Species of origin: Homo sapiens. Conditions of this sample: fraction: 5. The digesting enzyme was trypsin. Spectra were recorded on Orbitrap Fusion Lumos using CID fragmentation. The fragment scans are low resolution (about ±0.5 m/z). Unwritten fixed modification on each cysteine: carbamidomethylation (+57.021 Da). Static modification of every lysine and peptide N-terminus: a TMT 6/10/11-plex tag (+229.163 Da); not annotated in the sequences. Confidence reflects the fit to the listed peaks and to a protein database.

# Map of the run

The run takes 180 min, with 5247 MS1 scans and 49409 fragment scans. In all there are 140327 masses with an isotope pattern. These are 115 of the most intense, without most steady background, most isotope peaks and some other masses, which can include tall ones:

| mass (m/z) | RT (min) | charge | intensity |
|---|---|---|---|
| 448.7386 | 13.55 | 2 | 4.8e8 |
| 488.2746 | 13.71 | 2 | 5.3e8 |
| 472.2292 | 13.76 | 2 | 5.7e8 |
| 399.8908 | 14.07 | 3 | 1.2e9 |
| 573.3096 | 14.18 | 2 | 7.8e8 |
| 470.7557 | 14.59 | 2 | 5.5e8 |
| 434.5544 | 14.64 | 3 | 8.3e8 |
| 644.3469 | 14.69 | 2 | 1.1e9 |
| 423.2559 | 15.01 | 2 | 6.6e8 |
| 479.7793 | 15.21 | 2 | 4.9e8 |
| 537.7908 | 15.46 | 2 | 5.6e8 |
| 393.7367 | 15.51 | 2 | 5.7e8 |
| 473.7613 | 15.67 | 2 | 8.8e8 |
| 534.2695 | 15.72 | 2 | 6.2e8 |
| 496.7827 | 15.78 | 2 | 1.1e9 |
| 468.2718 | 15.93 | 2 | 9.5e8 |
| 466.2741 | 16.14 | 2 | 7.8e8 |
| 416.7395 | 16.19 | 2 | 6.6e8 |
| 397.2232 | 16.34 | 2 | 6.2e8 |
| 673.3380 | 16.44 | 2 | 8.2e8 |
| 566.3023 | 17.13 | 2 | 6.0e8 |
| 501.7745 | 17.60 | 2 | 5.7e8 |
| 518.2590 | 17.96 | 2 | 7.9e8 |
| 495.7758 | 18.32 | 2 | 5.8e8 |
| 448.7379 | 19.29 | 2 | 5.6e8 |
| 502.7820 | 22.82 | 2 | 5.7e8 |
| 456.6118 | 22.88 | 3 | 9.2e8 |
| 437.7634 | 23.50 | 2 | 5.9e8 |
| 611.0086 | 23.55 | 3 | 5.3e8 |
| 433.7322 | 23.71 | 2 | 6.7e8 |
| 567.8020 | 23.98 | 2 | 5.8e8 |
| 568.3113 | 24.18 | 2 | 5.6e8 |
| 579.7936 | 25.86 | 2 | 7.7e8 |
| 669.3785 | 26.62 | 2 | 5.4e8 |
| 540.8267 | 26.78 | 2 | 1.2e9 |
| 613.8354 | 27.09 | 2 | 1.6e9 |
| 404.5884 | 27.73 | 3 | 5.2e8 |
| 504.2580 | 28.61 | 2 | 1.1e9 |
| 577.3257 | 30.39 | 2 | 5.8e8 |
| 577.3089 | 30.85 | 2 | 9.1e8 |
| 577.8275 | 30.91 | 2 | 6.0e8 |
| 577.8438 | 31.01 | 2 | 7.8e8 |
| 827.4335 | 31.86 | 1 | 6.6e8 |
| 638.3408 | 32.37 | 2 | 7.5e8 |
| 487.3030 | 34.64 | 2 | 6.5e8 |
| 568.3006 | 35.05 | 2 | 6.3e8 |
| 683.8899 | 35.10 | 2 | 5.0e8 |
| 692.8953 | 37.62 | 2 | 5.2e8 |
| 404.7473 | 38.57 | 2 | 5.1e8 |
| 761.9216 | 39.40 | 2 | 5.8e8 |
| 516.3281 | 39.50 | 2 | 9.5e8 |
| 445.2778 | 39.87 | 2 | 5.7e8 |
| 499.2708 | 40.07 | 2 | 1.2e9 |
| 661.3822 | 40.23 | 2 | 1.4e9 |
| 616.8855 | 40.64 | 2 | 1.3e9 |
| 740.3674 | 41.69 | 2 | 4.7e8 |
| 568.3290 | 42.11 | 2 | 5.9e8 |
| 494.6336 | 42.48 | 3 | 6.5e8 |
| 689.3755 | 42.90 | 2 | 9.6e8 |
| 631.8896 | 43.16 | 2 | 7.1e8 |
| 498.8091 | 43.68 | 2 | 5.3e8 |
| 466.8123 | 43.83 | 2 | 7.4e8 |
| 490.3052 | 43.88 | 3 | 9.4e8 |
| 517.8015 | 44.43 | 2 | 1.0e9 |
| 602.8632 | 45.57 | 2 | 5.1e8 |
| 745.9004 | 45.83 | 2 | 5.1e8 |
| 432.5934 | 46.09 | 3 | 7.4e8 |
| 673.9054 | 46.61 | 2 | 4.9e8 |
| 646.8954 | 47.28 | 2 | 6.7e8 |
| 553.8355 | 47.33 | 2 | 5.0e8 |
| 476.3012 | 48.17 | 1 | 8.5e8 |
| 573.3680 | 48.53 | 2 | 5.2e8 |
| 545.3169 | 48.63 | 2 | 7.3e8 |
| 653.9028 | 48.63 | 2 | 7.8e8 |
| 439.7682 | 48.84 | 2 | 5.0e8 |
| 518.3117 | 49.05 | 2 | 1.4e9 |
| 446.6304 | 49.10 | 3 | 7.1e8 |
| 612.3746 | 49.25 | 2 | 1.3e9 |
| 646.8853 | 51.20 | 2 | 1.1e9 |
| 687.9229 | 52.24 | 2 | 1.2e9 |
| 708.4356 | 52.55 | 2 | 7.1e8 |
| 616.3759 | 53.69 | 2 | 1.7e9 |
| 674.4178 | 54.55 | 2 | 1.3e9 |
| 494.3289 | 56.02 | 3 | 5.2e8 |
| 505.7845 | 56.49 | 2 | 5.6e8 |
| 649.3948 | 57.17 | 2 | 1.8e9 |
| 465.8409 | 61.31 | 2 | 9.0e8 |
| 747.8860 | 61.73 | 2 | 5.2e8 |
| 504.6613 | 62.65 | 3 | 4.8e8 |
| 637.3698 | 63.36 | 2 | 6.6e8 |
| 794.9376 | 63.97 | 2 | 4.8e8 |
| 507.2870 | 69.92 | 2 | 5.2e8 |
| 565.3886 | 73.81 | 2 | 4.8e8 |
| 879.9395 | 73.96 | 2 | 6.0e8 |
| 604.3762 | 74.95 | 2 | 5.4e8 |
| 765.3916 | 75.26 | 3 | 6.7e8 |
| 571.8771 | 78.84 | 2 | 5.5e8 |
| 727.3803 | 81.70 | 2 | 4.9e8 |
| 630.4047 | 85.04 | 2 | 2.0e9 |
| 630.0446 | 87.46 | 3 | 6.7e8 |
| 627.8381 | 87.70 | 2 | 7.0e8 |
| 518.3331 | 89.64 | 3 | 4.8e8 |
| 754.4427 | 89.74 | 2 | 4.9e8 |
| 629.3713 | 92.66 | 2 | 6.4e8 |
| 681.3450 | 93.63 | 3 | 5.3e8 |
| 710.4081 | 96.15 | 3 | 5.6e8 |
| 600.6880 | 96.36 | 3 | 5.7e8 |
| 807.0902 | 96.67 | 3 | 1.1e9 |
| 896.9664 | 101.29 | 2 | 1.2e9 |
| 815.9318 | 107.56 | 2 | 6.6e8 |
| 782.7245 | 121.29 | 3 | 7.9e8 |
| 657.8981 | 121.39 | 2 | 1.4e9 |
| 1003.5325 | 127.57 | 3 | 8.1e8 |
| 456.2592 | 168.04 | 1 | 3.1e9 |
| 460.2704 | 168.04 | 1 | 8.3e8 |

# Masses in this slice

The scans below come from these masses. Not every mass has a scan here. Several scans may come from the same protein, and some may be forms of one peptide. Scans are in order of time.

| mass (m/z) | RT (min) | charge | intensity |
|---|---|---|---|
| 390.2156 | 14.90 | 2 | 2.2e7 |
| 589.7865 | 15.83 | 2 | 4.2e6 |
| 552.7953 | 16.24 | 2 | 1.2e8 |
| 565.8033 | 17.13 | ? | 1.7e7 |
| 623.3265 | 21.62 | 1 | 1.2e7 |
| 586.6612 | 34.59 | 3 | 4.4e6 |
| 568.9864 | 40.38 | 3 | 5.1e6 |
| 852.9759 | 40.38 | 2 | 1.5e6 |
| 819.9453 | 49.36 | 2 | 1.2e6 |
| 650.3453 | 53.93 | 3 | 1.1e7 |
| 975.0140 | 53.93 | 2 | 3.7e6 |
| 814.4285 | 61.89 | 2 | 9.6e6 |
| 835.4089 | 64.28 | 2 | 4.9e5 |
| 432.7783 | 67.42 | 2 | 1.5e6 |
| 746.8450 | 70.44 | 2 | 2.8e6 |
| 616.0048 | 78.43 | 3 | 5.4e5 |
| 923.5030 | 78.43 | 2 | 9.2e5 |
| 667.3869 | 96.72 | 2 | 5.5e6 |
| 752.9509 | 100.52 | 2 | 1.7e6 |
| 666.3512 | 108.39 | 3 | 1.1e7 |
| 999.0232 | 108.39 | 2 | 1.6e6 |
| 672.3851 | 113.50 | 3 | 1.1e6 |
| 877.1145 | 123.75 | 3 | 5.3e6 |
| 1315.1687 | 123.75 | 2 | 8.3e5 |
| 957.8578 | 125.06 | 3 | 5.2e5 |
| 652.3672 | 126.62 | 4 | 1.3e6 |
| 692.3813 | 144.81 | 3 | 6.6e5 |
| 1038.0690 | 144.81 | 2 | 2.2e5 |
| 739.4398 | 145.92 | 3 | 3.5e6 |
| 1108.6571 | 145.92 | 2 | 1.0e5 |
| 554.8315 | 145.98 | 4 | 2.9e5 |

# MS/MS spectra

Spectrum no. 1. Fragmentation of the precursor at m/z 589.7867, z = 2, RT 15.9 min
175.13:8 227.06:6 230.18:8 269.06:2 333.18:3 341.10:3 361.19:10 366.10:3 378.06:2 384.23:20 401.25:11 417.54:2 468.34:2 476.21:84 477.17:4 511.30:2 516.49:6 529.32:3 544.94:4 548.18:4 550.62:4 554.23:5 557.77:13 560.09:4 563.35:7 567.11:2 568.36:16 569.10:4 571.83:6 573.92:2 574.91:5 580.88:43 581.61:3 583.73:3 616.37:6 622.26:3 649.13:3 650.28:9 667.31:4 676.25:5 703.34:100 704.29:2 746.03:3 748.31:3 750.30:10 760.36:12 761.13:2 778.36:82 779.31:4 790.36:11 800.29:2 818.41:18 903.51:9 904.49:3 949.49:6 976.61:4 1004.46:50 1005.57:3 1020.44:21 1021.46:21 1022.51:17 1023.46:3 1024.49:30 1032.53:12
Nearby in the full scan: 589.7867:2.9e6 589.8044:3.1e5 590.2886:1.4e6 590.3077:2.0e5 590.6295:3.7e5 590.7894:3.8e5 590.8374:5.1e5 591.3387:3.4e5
Match: MDSSQPER (0.99)
Source protein: Inhibitor of growth protein 2 (ING2, Q9H160)
Peaks accounted for: y1 +R (175.13) | y3 +PE (401.25) | y4 +Q (529.32) | y5 +S (616.37) | y6 +S (703.34) | y7 +D (818.41) | b1 +M (361.19) | b2 +D (476.21) | b3 +S (563.35) | b4 +S (650.28) | b5 +Q (778.36) | b7 +PE (1004.46) | y3-NH3 (384.23) | y4-H2O (511.30) | y7-H2O (800.29) | b5-H2O (760.36) | a1 (333.18) | prec-H2O^2+ (580.88) | b2 isotope (477.17) | y6 isotope (704.29) | b5 isotope (779.31) | b7 isotope (1005.57)

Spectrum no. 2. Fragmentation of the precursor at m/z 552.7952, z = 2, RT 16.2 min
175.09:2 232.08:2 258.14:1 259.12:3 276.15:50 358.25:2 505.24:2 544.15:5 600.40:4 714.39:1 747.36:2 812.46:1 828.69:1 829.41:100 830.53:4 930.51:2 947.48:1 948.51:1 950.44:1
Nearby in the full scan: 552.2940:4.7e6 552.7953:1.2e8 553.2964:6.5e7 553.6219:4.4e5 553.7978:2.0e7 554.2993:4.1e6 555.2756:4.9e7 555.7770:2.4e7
Match: QLENDTR (0.99)
Source protein: Retinoblastoma-associated protein (RB1, P06400)
Peaks accounted for: y1 +R (175.09) | y2 +T (276.15) | y4 +ND (505.24) | b1 +Q (358.25) | b3 +LE (600.40) | b4 +N (714.39) | b5 +D (829.41) | b6 +T (930.51) | y2-NH3 (259.12) | b5 isotope (830.53)

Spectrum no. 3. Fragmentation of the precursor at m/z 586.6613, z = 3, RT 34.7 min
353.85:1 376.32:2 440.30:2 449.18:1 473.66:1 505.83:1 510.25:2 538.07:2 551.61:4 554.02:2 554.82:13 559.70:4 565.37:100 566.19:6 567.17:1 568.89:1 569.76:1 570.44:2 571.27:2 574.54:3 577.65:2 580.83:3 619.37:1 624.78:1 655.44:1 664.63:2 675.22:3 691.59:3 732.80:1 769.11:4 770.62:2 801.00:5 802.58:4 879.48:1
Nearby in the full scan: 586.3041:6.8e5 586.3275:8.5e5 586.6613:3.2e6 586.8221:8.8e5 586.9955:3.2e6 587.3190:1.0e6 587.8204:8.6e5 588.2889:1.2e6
Match: KFM[+15.9949]EENEK (0.90)
Source protein: B-cell receptor-associated protein 29 (BCAP29, Q9UHQ4)
Peaks accounted for: y1 +K (376.32) | b5^2+ (570.44) | prec-H2O^3+ (580.83)

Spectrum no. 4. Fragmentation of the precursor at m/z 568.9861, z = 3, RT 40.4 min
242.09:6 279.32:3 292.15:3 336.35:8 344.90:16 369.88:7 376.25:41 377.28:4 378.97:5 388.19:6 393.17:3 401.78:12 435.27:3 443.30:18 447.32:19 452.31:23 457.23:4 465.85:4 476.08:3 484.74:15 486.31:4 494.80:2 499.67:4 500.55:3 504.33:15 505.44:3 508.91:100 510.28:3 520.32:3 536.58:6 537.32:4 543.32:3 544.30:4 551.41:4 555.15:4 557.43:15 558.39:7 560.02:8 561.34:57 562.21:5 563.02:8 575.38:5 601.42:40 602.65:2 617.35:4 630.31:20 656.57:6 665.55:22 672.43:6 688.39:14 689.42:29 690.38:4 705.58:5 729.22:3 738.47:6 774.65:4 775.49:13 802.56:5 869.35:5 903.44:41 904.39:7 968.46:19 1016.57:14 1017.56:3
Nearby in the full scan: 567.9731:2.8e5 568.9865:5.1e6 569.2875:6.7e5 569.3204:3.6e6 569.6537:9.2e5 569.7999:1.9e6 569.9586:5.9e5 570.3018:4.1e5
Match: VCQASQLQGQK (0.99)
Source protein: A-kinase anchor protein 1, mitochondrial (AKAP1, Q92667)
Peaks accounted for: y1 +K (376.25) | y2 +Q (504.33) | y3 +G (561.34) | y4 +Q (689.42) | y5 +L (802.56) | y5^2+ (401.78) | y6^2+ +Q (465.85) | b3 +VCQ (617.35) | b4 +A (688.39) | b4^2+ (344.90) | b5 +S (775.49) | b5^2+ (388.19) | b6 +Q (903.44) | b6^2+ (452.31) | b7 +L (1016.57) | b7^2+ (508.91) | b9^2+ +QG (601.42) | b10^2+ +Q (665.55) | y2-H2O (486.31) | y3-H2O (543.32) | y3-NH3 (544.30) | y4-NH3 (672.43) | b6-H2O^2+ (443.30) | y1 isotope (377.28) | y2 isotope (505.44) | y3 isotope (562.21) | y4 isotope (690.38) | b6 isotope (904.39)

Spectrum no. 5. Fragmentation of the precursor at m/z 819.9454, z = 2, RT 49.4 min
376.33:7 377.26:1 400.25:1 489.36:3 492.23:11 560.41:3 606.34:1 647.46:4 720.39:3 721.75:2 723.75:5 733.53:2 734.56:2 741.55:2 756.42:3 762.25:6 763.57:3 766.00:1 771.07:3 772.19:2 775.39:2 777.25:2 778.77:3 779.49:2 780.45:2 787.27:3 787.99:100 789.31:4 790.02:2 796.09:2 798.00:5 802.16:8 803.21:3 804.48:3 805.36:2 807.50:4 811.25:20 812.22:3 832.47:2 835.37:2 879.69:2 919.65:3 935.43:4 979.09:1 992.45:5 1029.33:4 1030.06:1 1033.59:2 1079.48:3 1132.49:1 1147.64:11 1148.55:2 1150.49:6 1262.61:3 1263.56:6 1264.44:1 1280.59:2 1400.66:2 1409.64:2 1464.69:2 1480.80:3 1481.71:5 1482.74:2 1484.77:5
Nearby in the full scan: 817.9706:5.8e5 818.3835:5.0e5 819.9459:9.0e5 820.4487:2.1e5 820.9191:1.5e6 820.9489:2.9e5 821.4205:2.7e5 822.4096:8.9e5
Match: FDNNSGQSAIK (0.99)
Source protein: Nuclear receptor corepressor 1 (NCOR1, O75376)
Peaks accounted for: y1 +K (376.33) | y2 +I (489.36) | y3 +A (560.41) | y4 +S (647.46) | y7 +SGQ (919.65) | y8 +N (1033.59) | y9 +N (1147.64) | y10 +D (1262.61) | b2 +FD (492.23) | b4 +NN (720.39) | b5 +S (807.50) | b7 +GQ (992.45) | b8 +S (1079.48) | b9 +A (1150.49) | b10 +I (1263.56) | b5-H2O (789.31) | prec-H2O^2+ (811.25) | y9 isotope (1148.55) | b10 isotope (1264.44)

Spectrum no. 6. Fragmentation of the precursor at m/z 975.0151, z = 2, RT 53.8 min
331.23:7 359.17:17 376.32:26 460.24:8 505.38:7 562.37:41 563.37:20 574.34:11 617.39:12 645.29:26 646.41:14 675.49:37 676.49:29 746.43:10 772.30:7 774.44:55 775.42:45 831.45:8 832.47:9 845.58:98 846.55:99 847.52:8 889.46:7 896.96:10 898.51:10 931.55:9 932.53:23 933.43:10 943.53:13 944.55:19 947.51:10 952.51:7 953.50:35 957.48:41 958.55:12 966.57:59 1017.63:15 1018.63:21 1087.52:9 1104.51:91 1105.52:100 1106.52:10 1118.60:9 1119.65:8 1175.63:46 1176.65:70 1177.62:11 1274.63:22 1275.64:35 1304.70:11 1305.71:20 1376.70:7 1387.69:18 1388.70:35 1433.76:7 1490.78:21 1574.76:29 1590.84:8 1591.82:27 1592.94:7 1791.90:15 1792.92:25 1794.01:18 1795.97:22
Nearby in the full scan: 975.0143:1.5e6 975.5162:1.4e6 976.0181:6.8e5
Match: ETGGAEGTGDAVLGEK (0.99)
Source protein: A-kinase anchor protein 1, mitochondrial (AKAP1, Q92667)
Peaks accounted for: y1 +K (376.32) | y2 +E (505.38) | y3 +G (562.37) | y4 +L (675.49) | y6 +AV (845.58) | y8 +GD (1017.63) | y9 +T (1118.60) | y10 +G (1175.63) | y11 +E (1304.70) | y15 (1590.84) | b1 +E (359.17) | b2 +T (460.24) | b4 +GG (574.34) | b5 +A (645.29) | b7 +EG (831.45) | b8 +T (932.53) | b10 +GD (1104.51) | b12 +AV (1274.63) | b13 +L (1387.69) | y7-NH3 (943.53) | a1 (331.23) | a5 (617.39) | a6 (746.43) | b6 or y5 (774.44) | y3 isotope (563.37) | b5 isotope (646.41) | b8 isotope (933.43) | y9 isotope (1119.65)

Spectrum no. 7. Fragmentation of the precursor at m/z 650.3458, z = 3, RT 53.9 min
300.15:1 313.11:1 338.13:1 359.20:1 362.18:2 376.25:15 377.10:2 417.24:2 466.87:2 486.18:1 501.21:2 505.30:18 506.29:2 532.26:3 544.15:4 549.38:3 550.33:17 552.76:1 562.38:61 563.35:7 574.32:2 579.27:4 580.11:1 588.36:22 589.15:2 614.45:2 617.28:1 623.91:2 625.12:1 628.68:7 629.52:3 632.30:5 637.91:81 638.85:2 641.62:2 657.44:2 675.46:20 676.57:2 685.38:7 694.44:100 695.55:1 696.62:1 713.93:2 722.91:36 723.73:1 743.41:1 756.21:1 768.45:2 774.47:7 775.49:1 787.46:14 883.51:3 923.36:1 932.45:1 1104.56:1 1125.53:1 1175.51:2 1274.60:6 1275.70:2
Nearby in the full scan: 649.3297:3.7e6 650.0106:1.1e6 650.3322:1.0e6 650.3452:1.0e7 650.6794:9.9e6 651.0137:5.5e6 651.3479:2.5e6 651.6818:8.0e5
The same neutral mass as scan 6, at another charge and at about the same time. Recurring here: that scan's b8, b12, y1, y2, y3 and y4.
Match: ETGGAEGTGDAVLGEK (0.99)
Source protein: A-kinase anchor protein 1, mitochondrial (AKAP1, Q92667)
Peaks accounted for: y1 +K (376.25) | y2 +E (505.30) | y3 +G (562.38) | y4 +L (675.46) | b8 (932.45) | b12 (1274.60) | b12^2+ (637.91) | b13^2+ +L (694.44) | b14^2+ +G (722.91) | b15^2+ +E (787.46) | b13-H2O^2+ (685.38) | b14-H2O^2+ (713.93) | y10^2+ or b11^2+ (588.36) | y1 isotope (377.10) | y2 isotope (506.29) | y3 isotope (563.35) | y4 isotope (676.57) | b12 isotope (1275.70)

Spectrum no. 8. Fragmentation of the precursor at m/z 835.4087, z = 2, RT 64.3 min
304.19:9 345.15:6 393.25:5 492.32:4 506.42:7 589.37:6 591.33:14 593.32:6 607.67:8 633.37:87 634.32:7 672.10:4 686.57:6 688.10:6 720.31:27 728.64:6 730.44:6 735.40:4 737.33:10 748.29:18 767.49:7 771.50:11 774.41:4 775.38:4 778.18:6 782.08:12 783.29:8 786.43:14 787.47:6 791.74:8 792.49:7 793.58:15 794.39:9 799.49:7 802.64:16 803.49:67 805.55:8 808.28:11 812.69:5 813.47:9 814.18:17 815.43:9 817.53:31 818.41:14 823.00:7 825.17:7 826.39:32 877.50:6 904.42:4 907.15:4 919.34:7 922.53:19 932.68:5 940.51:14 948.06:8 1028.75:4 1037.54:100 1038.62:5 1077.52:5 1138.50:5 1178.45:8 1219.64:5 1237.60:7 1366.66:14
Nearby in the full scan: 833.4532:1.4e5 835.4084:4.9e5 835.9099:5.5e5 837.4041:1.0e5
Match: DFTSLEN[+0.9840]TVEER (0.99)
Source protein: Cytoskeleton-associated protein 4 (CKAP4, Q07065)
Peaks accounted for: y2 +ER (304.19) | y5 +TVE (633.37) | y6 +N[+0.9840] (748.29) | y7 +E (877.50) | y9 +SL (1077.52) | y10 +T (1178.45) | b1 +D (345.15) | b2 +F (492.32) | b3 +T (593.32) | b5 +SL (793.58) | b6 +E (922.53) | b7 +N[+0.9840] (1037.54) | b8 +T (1138.50) | b9 +V (1237.60) | b10 +E (1366.66) | y6-H2O (730.44) | b5-H2O (775.38) | b6-H2O (904.42) | b9-H2O (1219.64) | prec-H2O^2+ (826.39) | y5 isotope (634.32) | b5 isotope (794.39) | b7 isotope (1038.62)

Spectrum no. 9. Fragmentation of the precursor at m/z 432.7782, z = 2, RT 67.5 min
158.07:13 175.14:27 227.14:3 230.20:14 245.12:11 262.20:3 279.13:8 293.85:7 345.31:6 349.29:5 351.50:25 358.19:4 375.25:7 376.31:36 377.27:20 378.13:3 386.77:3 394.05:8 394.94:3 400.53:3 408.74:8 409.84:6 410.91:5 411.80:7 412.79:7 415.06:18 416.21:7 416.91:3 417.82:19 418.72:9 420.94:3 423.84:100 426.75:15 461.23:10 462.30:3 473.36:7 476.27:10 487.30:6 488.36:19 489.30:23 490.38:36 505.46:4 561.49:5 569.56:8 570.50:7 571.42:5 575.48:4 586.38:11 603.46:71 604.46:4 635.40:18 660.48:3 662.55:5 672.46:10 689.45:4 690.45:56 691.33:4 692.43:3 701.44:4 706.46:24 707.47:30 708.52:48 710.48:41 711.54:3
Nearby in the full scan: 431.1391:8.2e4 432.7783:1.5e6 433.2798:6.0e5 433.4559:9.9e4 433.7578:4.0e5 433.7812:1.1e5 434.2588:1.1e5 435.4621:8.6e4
Match: none found

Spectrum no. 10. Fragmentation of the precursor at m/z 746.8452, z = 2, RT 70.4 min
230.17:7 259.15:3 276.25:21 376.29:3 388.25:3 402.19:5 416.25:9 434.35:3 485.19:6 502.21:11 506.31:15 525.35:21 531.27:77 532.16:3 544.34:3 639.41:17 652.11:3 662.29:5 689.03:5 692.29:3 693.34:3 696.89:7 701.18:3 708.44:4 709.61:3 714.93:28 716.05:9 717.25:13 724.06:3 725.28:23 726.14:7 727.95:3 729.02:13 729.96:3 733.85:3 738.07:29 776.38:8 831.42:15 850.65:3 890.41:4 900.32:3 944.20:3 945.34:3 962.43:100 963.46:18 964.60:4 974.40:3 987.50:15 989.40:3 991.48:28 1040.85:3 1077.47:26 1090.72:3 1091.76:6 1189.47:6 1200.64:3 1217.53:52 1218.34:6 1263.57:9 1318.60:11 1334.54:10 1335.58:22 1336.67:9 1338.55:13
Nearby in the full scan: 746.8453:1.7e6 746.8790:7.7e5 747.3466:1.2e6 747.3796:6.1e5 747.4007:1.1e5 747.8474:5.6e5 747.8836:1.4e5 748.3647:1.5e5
Match: WDWNCPETR (0.99)
Source protein: Probable ATP-dependent RNA helicase DHX34 (DHX34, Q14147)
Peaks accounted for: y2 +TR (276.25) | y4 +PE (502.21) | y5 +C (662.29) | y6 +N (776.38) | y7 +W (962.43) | y8 +D (1077.47) | b1 +W (416.25) | b2 +D (531.27) | b3 +W (717.25) | b4 +N (831.42) | b5 +C (991.48) | b7 +PE (1217.53) | b8 +T (1318.60) | y2-NH3 (259.15) | y4-NH3 (485.19) | y7-NH3 (945.34) | b5-NH3 (974.40) | b7-NH3 (1200.64) | prec-H2O^2+ (738.07) | b2 isotope (532.16) | y7 isotope (963.46) | b7 isotope (1218.34)

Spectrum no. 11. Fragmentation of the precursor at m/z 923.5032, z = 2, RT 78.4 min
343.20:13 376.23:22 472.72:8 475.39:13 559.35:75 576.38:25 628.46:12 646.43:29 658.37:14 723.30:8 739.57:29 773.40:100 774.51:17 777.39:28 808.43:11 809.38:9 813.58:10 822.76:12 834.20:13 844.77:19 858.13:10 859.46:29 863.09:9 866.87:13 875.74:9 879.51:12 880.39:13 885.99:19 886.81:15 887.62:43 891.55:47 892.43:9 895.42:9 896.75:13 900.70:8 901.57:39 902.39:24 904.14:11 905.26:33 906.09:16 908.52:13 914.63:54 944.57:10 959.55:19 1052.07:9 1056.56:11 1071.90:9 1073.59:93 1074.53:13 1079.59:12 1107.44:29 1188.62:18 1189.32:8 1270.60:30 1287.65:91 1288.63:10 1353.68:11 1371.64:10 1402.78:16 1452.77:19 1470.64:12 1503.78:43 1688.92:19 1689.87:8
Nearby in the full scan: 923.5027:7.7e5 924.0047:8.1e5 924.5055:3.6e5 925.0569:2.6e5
Match: ITDVDNGYYTVK (0.99)
Source protein: Zinc finger CCCH-type with G patch domain-containing protein (ZGPAT, Q8N5A5)
Peaks accounted for: y1 +K (376.23) | y2 +V (475.39) | y3 +T (576.38) | y4 +Y (739.57) | y6 +GY (959.55) | y7 +N (1073.59) | y8 +D (1188.62) | y9 +V (1287.65) | y10 +D (1402.78) | y11 +T (1503.78) | b1 +I (343.20) | b3 +TD (559.35) | b4 +V (658.37) | b5 +D (773.40) | b6 +N (887.62) | b7 +G (944.57) | b8 +Y (1107.44) | b9 +Y (1270.60) | b10 +T (1371.64) | b11 +V (1470.64) | y7-NH3 (1056.56) | b10-H2O (1353.68) | b11-H2O (1452.77) | a6 (859.46) | a8 (1079.59) | prec-H2O^2+ (914.63) | b5 isotope (774.51) | y7 isotope (1074.53) | y9 isotope (1288.63)

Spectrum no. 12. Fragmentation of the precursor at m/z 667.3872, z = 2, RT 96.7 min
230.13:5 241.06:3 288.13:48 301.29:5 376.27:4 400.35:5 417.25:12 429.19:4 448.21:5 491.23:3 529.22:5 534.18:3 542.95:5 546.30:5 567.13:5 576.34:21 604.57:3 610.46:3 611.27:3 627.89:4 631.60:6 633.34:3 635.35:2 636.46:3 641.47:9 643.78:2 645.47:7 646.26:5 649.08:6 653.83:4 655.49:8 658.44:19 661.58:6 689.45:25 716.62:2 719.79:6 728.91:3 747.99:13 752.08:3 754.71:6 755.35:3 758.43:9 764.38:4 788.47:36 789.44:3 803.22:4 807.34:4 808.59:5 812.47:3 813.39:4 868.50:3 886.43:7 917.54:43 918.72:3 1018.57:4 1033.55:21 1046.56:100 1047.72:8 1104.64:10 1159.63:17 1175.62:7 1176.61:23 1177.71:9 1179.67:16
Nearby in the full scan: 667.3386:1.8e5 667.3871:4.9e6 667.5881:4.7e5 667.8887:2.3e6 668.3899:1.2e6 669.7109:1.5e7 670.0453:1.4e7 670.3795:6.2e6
Match: AFQLVEEIR (0.99)
Source protein: Sterol regulatory element-binding protein cleavage-activating protein (SCAP, Q12770)
Peaks accounted for: y2 +IR (288.13) | y3 +E (417.25) | y4 +E (546.30) | y5 +V (645.47) | y6 +L (758.43) | y7 +Q (886.43) | y8 +F (1033.55) | b1 +A (301.29) | b2 +F (448.21) | b3 +Q (576.34) | b4 +L (689.45) | b5 +V (788.47) | b6 +E (917.54) | b7 +E (1046.56) | b8 +I (1159.63) | y4-NH3 (529.22) | y7-H2O (868.50) | a7 (1018.57) | prec-H2O^2+ (658.44) | b5 isotope (789.44) | b6 isotope (918.72) | b7 isotope (1047.72)

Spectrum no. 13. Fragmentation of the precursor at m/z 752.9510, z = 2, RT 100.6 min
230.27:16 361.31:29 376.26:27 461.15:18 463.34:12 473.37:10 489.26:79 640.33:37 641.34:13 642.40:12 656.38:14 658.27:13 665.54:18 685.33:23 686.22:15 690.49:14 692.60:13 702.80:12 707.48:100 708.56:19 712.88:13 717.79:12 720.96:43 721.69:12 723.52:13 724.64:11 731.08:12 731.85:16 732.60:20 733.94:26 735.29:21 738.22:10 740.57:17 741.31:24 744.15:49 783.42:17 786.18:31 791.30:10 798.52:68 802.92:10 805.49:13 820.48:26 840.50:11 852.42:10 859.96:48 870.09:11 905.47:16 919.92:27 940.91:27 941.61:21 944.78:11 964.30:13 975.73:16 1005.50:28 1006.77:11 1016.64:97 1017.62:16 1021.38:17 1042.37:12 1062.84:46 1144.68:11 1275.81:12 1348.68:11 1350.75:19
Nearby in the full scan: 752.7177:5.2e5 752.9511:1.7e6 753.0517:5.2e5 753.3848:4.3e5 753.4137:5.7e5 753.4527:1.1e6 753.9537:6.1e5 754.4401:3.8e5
Match: MQPVLPFSK (0.99)
Source protein: Spastin (SPAST, Q9UBP0)
Peaks accounted for: y1 +K (376.26) | y2 +S (463.34) | y4 +PF (707.48) | y5 +L (820.48) | y7 +PV (1016.64) | y8 +Q (1144.68) | b1 +M (361.31) | b2 +Q (489.26) | b4 +PV (685.33) | b5 +L (798.52) | prec-H2O^2+ (744.15) | y4 isotope (708.56) | y7 isotope (1017.62)

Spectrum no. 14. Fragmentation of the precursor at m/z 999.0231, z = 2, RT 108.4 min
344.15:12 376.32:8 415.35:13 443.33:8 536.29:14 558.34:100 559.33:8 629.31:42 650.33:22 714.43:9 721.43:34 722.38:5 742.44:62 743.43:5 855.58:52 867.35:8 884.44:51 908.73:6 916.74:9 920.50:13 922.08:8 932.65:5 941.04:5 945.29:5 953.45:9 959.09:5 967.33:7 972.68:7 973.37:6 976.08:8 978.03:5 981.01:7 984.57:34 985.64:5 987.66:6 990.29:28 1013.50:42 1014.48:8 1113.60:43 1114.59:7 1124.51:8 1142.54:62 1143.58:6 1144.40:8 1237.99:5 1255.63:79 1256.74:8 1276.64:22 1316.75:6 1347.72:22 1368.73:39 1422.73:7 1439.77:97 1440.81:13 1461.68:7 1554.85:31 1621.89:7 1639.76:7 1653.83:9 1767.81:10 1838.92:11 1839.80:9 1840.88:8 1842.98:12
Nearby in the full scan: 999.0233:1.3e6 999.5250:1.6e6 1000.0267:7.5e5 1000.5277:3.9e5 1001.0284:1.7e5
Match: NVDAILEEYANCK (0.99)
Source protein: Mortality factor 4-like protein 2 (MORF4L2, Q15014)
Peaks accounted for: y1 +K (376.32) | y2 +C (536.29) | y3 +N (650.33) | y4 +A (721.43) | y5 +Y (884.44) | y6 +E (1013.50) | y7 +E (1142.54) | y8 +L (1255.63) | y9 +I (1368.73) | y10 +A (1439.77) | y11 +D (1554.85) | y12 +V (1653.83) | b1 +N (344.15) | b2 +V (443.33) | b3 +D (558.34) | b4 +A (629.31) | b5 +I (742.44) | b6 +L (855.58) | b7 +E (984.57) | b8 +E (1113.60) | b9 +Y (1276.64) | b10 +A (1347.72) | b11 +N (1461.68) | b12 +C (1621.89) | y5-NH3 (867.35) | y7-H2O (1124.51) | y10-NH3 (1422.73) | a2 (415.35) | a5 (714.43) | prec-H2O^2+ (990.29) | b3 isotope (559.33) | y4 isotope (722.38) | b5 isotope (743.43) | b7 isotope (985.64) | y6 isotope (1014.48) | b8 isotope (1114.59) | y7 isotope (1143.58) | y8 isotope (1256.74) | y10 isotope (1440.81)

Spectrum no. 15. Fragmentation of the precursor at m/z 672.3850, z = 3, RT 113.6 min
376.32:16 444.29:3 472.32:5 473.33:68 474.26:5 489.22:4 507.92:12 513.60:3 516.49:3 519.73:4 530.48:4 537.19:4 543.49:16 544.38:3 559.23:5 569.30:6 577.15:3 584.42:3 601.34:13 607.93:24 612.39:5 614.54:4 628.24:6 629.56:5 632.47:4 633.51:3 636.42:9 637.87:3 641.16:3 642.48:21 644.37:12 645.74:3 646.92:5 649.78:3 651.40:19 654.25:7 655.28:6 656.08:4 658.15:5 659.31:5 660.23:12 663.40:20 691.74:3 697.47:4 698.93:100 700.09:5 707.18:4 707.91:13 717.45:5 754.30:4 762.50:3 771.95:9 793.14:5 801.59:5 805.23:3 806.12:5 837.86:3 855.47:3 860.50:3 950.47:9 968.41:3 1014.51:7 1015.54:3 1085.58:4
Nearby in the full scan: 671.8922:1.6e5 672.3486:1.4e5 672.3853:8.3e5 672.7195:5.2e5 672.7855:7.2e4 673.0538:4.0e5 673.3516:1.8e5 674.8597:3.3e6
Match: EITDIAAAAESLQPK (0.99)
Source protein: Helicase SRCAP (SRCAP, Q6ZRS2)
Peaks accounted for: y1 +K (376.32) | y2 +P (473.33) | y3 +Q (601.34) | b8 (1014.51) | b8^2+ (507.92) | b9 +A (1085.58) | b9^2+ (543.49) | b11^2+ +ES (651.40) | b12^2+ +L (707.91) | b13^2+ +Q (771.95) | b11-H2O^2+ (642.48) | b12-H2O^2+ (698.93) | a2 (444.29) | y10^2+ or b10^2+ (607.93) | y2 isotope (474.26) | b8 isotope (1015.54)

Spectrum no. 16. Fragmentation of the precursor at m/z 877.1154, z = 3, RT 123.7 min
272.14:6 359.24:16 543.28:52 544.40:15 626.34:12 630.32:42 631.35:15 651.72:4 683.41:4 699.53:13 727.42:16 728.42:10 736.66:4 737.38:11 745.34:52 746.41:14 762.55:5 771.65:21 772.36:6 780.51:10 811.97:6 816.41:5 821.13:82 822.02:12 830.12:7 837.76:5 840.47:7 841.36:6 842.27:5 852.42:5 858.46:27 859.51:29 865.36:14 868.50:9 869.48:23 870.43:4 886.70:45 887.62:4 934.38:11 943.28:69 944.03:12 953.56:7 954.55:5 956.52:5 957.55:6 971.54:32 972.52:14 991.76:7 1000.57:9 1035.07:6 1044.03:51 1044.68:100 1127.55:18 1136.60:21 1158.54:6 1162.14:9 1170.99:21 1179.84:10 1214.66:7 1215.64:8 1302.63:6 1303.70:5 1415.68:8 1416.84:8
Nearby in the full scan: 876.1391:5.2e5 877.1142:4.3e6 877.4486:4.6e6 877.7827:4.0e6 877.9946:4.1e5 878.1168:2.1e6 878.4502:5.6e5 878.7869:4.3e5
Match: EGPLGWSSDGSLGSVLLDSPSSPR (0.99)
Source protein: LIM domain-containing protein 1 (LIMD1, Q9UGP4)
Peaks accounted for: y2 +PR (272.14) | y5 +PSS (543.28) | y6 +S (630.32) | y7 +D (745.34) | y8 +L (858.46) | y9 +L (971.54) | y12 +GSV (1214.66) | b4 (626.34) | b5 +G (683.41) | b6 +W (869.48) | b7 +S (956.52) | b9 +SD (1158.54) | b10 +G (1215.64) | b11 +S (1302.63) | b12 +L (1415.68) | b14^2+ +GS (780.51) | b15^2+ +V (830.12) | b16^2+ +L (886.70) | b17^2+ +L (943.28) | b18^2+ +D (1000.57) | b19^2+ +S (1044.03) | b22^2+ +PSS (1179.84) | y8-H2O (840.47) | y9-H2O (953.56) | b14-H2O^2+ (771.65) | b15-H2O^2+ (821.13) | b18-H2O^2+ (991.76) | b19-H2O^2+ (1035.07) | y3 or b1 (359.24) | b12-H2O^2+ or y14-NH3^2+ (699.53) | y15-H2O^2+ or y7-H2O (727.42) | y5 isotope (544.40) | y6 isotope (631.35) | y7 isotope (746.41) | b6 isotope (870.43) | y9 isotope (972.52) | b11 isotope (1303.70) | b12 isotope (1416.84)

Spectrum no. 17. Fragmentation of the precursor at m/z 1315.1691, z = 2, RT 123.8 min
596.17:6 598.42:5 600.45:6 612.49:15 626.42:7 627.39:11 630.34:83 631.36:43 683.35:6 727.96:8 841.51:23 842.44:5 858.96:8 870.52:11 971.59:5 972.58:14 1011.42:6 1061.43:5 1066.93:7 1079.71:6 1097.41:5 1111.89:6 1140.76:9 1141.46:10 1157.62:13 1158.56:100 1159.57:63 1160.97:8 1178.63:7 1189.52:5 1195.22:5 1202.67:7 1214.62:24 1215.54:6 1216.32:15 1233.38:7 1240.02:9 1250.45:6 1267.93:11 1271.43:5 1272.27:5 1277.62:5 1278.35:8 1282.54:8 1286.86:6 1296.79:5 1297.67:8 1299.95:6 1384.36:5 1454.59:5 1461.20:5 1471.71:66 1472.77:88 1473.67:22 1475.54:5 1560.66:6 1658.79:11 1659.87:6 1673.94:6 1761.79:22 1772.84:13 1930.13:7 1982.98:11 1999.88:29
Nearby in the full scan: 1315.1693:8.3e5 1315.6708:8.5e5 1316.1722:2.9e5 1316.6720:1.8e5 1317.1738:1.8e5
Same neutral mass as scan 16, at another charge and at about the same time. The peaks in common include scan 16's b4, b5, b9, b10, y6, y9 and y12.
Match: EGPLGWSSDGSLGSVLLDSPSSPR (0.90)
Source protein: LIM domain-containing protein 1 (LIMD1, Q9UGP4)
Peaks accounted for: y6 (630.34) | y9 +LLD (971.59) | y11 +SV (1157.62) | y12 +G (1214.62) | y15 +GSL (1471.71) | y17 +SD (1673.94) | b4 (626.42) | b5 +G (683.35) | b9 (1158.56) | b10 +G (1215.54) | b13 +SLG (1472.77) | b15 +SV (1658.79) | b18 +LLD (1999.88) | b18-NH3 (1982.98) | a4 (598.42) | a6 (841.51) | y6 isotope (631.36) | b9 isotope (1159.57) | b13 isotope (1473.67) | b15 isotope (1659.87)

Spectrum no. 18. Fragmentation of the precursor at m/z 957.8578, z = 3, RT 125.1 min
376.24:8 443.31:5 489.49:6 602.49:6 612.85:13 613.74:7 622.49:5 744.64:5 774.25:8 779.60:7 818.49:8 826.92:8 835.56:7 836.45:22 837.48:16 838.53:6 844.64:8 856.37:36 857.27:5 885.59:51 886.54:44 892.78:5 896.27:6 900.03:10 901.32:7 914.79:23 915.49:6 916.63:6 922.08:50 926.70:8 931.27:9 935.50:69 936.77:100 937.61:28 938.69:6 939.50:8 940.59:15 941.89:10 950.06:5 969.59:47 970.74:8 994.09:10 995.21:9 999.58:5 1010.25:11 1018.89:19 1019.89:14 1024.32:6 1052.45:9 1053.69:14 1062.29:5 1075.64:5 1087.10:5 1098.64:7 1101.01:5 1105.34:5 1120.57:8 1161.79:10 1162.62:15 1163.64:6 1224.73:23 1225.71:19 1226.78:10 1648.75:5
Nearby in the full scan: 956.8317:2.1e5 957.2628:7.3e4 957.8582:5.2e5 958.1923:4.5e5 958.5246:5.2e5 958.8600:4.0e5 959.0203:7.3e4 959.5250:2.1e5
Match: SYGLSVVPEPAGCTPELPGEIIK (0.90)
Source protein: Ribonuclease 3 (DROSHA, Q9NRR4)
Peaks accounted for: y1 +K (376.24) | y2 +I (489.49) | y3 +I (602.49) | y6 +PGE (885.59) | y6^2+ (443.31) | y9 +PEL (1224.73) | y9^2+ (612.85) | y14^2+ (856.37) | y17^2+ +VPE (1018.89) | b6 (836.45) | b7 +V (935.50) | b17^2+ (994.09) | b6-H2O (818.49) | y9 isotope (1225.71)

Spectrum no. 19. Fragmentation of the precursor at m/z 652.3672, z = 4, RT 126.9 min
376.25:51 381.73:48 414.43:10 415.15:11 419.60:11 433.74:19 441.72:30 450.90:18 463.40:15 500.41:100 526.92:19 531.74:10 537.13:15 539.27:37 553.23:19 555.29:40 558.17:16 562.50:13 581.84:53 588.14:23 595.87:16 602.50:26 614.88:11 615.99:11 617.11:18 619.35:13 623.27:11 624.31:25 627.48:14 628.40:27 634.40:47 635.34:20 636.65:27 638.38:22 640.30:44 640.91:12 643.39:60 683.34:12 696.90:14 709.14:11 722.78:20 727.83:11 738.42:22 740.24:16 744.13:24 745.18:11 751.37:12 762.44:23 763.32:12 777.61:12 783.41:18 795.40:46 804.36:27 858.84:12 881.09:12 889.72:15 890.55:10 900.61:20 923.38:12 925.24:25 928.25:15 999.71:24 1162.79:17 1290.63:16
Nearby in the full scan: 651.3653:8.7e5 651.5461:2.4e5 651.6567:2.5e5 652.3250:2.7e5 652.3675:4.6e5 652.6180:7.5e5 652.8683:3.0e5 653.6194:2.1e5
Match: LFPITVVYQPQEAEPTTSK (0.90)
Source protein: Probable ATP-dependent RNA helicase DHX34 (DHX34, Q14147)
Peaks accounted for: y1 +K (376.25) | y2 +S (463.40) | y5 +PTT (762.44) | y5^2+ (381.73) | y11^2+ (722.78) | y12^2+ +Y (804.36) | b6 (900.61) | b7 +V (999.71) | b7^2+ (500.41) | b8 +Y (1162.79) | b8^2+ (581.84) | b9 +Q (1290.63) | b13^2+ (858.84) | b14^2+ +E (923.38) | b5-H2O (783.41) | y5 isotope (763.32)

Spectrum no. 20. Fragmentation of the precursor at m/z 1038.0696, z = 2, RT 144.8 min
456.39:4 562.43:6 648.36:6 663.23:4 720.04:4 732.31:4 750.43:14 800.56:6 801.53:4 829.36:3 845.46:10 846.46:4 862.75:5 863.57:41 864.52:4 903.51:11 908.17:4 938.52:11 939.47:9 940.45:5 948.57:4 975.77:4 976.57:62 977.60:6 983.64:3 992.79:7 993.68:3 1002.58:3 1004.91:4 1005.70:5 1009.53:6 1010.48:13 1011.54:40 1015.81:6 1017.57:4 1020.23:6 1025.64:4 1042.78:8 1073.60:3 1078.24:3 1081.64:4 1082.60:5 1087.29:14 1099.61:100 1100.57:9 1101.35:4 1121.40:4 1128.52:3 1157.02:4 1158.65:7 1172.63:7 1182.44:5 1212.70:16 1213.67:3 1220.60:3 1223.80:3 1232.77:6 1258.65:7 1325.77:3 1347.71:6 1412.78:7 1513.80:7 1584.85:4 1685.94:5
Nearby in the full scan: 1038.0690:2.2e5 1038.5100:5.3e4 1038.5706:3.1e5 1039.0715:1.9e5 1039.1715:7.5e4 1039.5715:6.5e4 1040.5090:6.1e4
Match: CTATSLIPVGPIQWFR (0.99)
Source protein: Tyrosine-protein phosphatase non-receptor type substrate 1 (SIRPA, P78324)
Peaks accounted for: y7 (903.51) | y8 +V (1002.58) | y9 +P (1099.61) | y10 +I (1212.70) | y11 +L (1325.77) | y12 +S (1412.78) | y13 +T (1513.80) | y14 +A (1584.85) | y15 +T (1685.94) | b3 +CTA (562.43) | b5 +TS (750.43) | b6 +L (863.57) | b7 +I (976.57) | b8 +P (1073.60) | b9 +V (1172.63) | y6-NH3 (829.36) | y9-H2O (1081.64) | y9-NH3 (1082.60) | b6-H2O (845.46) | a7 (948.57) | b6 isotope (864.52) | b7 isotope (977.60) | y9 isotope (1100.57) | y10 isotope (1213.67)

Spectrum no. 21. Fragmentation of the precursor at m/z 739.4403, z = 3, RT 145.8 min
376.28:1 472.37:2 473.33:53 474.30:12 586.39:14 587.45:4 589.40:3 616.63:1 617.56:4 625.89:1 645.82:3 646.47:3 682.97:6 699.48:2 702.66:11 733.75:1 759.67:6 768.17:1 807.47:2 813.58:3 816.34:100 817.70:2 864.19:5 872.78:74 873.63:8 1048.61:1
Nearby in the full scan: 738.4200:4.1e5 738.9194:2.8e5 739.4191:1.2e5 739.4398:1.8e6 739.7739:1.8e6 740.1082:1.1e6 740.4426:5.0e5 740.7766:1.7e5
Match: VGSFSQNVELLNLLPK (0.90)
Source protein: Caspase-2 (CASP2, P42575)
Peaks accounted for: y1 +K (376.28) | y3 +LP (586.39) | y4 +L (699.48) | y5 +N (813.58) | b8 (1048.61) | b9^2+ +E (589.40) | b10^2+ +L (645.82) | b11^2+ +L (702.66) | b12^2+ +N (759.67) | b13^2+ +L (816.34) | y2 or b3 (473.33) | y13^2+ or b14^2+ (872.78) | y3 isotope (587.45)

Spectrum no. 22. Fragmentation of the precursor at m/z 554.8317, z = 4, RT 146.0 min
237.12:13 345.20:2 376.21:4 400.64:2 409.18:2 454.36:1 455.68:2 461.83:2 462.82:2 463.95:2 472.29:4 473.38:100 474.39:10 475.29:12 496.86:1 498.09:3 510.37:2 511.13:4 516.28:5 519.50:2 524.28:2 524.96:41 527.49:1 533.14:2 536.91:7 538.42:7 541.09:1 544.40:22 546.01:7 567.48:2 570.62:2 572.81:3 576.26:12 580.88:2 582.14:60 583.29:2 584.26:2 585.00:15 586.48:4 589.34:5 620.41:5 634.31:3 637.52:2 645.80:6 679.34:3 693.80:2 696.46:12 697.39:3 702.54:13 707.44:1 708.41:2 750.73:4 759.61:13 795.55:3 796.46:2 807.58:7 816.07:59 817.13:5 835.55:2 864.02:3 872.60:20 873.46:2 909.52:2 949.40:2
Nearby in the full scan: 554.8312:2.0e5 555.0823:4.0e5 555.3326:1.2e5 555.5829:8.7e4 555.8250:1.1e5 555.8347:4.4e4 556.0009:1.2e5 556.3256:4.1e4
Same neutral mass as scan 21, at another charge and at about the same time. The peaks in common include that scan's b9^2+, b11^2+, b12^2+, b13^2+, y1 and y3.
Match: VGSFSQNVELLNLLPK (0.99)
Source protein: Caspase-2 (CASP2, P42575)
Peaks accounted for: y1 +K (376.21) | y3 +LP (586.48) | y6^2+ +LNL (463.95) | y8^2+ +EL (585.00) | b4 (620.41) | b7^2+ +SQN (475.29) | b8^2+ +V (524.96) | b9^2+ +E (589.34) | b11^2+ +LL (702.54) | b12^2+ +N (759.61) | b13^2+ +L (816.07) | y5-H2O (795.55) | y2^2+ or b3^2+ (237.12) | y2 or b3 (473.38) | y8-H2O^2+ or y8-NH3^2+ (576.26) | y13^2+ or b14^2+ (872.60)

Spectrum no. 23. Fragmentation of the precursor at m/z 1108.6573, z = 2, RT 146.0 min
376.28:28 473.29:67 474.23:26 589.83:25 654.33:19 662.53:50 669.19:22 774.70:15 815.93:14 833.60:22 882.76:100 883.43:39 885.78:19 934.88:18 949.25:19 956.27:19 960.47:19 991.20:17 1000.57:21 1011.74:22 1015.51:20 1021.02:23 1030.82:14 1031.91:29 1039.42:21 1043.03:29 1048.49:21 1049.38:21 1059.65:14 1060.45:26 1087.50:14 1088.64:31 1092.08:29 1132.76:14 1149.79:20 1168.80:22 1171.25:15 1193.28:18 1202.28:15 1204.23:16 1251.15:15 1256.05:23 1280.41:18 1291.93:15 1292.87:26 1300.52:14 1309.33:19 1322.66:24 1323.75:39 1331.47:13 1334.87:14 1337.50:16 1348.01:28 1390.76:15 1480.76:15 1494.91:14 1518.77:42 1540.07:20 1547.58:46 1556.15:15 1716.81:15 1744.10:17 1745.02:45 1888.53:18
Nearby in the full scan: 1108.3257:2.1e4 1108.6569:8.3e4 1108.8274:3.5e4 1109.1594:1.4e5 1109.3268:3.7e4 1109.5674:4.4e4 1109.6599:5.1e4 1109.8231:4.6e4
Match: VGSFSQNVELLNLLPK (0.90)
Source protein: Caspase-2 (CASP2, P42575)
Peaks accounted for: y1 +K (376.28) | y8 (1168.80) | b7 (949.25) | b8 +V (1048.49) | y2 or b3 (473.29) | y13 or b14 (1744.10)

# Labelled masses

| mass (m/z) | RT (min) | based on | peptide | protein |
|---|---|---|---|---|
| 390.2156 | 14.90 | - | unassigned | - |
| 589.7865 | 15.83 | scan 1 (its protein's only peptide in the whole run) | MDSSQPER | ING2 (rests on one peptide) |
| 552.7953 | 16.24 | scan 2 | QLENDTR | RB1 |
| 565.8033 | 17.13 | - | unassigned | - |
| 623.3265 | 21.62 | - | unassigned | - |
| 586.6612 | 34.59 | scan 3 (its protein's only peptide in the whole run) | KFM[+15.9949]EENEK | BCAP29 (rests on one peptide) |
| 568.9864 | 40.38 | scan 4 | VCQASQLQGQK | AKAP1 |
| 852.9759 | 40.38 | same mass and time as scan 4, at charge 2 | VCQASQLQGQK | AKAP1 |
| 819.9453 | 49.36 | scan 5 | FDNNSGQSAIK | NCOR1 |
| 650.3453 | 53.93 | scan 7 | ETGGAEGTGDAVLGEK | AKAP1 |
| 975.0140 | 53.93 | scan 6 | ETGGAEGTGDAVLGEK | AKAP1 |
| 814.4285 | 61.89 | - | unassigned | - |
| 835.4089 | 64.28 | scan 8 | DFTSLEN[+0.9840]TVEER | CKAP4 |
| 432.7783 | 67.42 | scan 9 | unassigned | - |
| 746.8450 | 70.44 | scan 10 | WDWNCPETR | DHX34 |
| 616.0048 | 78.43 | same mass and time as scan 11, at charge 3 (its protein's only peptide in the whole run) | ITDVDNGYYTVK | ZGPAT (rests on one peptide) |
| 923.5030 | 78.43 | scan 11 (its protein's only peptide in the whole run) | ITDVDNGYYTVK | ZGPAT (rests on one peptide) |
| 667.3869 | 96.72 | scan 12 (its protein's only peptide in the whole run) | AFQLVEEIR | SCAP (rests on one peptide) |
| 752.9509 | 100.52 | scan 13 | MQPVLPFSK | SPAST |
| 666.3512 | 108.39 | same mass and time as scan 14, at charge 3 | NVDAILEEYANCK | MORF4L2 |
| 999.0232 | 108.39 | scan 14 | NVDAILEEYANCK | MORF4L2 |
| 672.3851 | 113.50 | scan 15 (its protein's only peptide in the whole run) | EITDIAAAAESLQPK | SRCAP (rests on one peptide) |
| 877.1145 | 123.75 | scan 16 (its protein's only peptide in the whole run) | EGPLGWSSDGSLGSVLLDSPSSPR | LIMD1 (rests on one peptide) |
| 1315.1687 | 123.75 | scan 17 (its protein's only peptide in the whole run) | EGPLGWSSDGSLGSVLLDSPSSPR | LIMD1 (rests on one peptide) |
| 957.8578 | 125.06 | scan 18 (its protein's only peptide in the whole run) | SYGLSVVPEPAGCTPELPGEIIK | DROSHA (rests on one peptide) |
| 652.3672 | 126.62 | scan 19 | LFPITVVYQPQEAEPTTSK | DHX34 |
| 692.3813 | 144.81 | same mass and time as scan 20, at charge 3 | CTATSLIPVGPIQWFR | SIRPA |
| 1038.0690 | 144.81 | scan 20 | CTATSLIPVGPIQWFR | SIRPA |
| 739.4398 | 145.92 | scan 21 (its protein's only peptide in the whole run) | VGSFSQNVELLNLLPK | CASP2 (rests on one peptide) |
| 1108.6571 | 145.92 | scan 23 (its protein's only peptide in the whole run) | VGSFSQNVELLNLLPK | CASP2 (rests on one peptide) |
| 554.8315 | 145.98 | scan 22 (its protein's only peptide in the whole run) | VGSFSQNVELLNLLPK | CASP2 (rests on one peptide) |

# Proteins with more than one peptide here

- Scans 4, 6 and 7: 2 peptides of A-kinase anchor protein 1, mitochondrial (AKAP1, Q92667). These scans cover residues 198-213 and 375-385 of its 903 residues.
- Scans 10 and 19: 2 peptides of Probable ATP-dependent RNA helicase DHX34 (DHX34, Q14147). These scans cover residues 28-36 and 335-353 of its 1143 residues.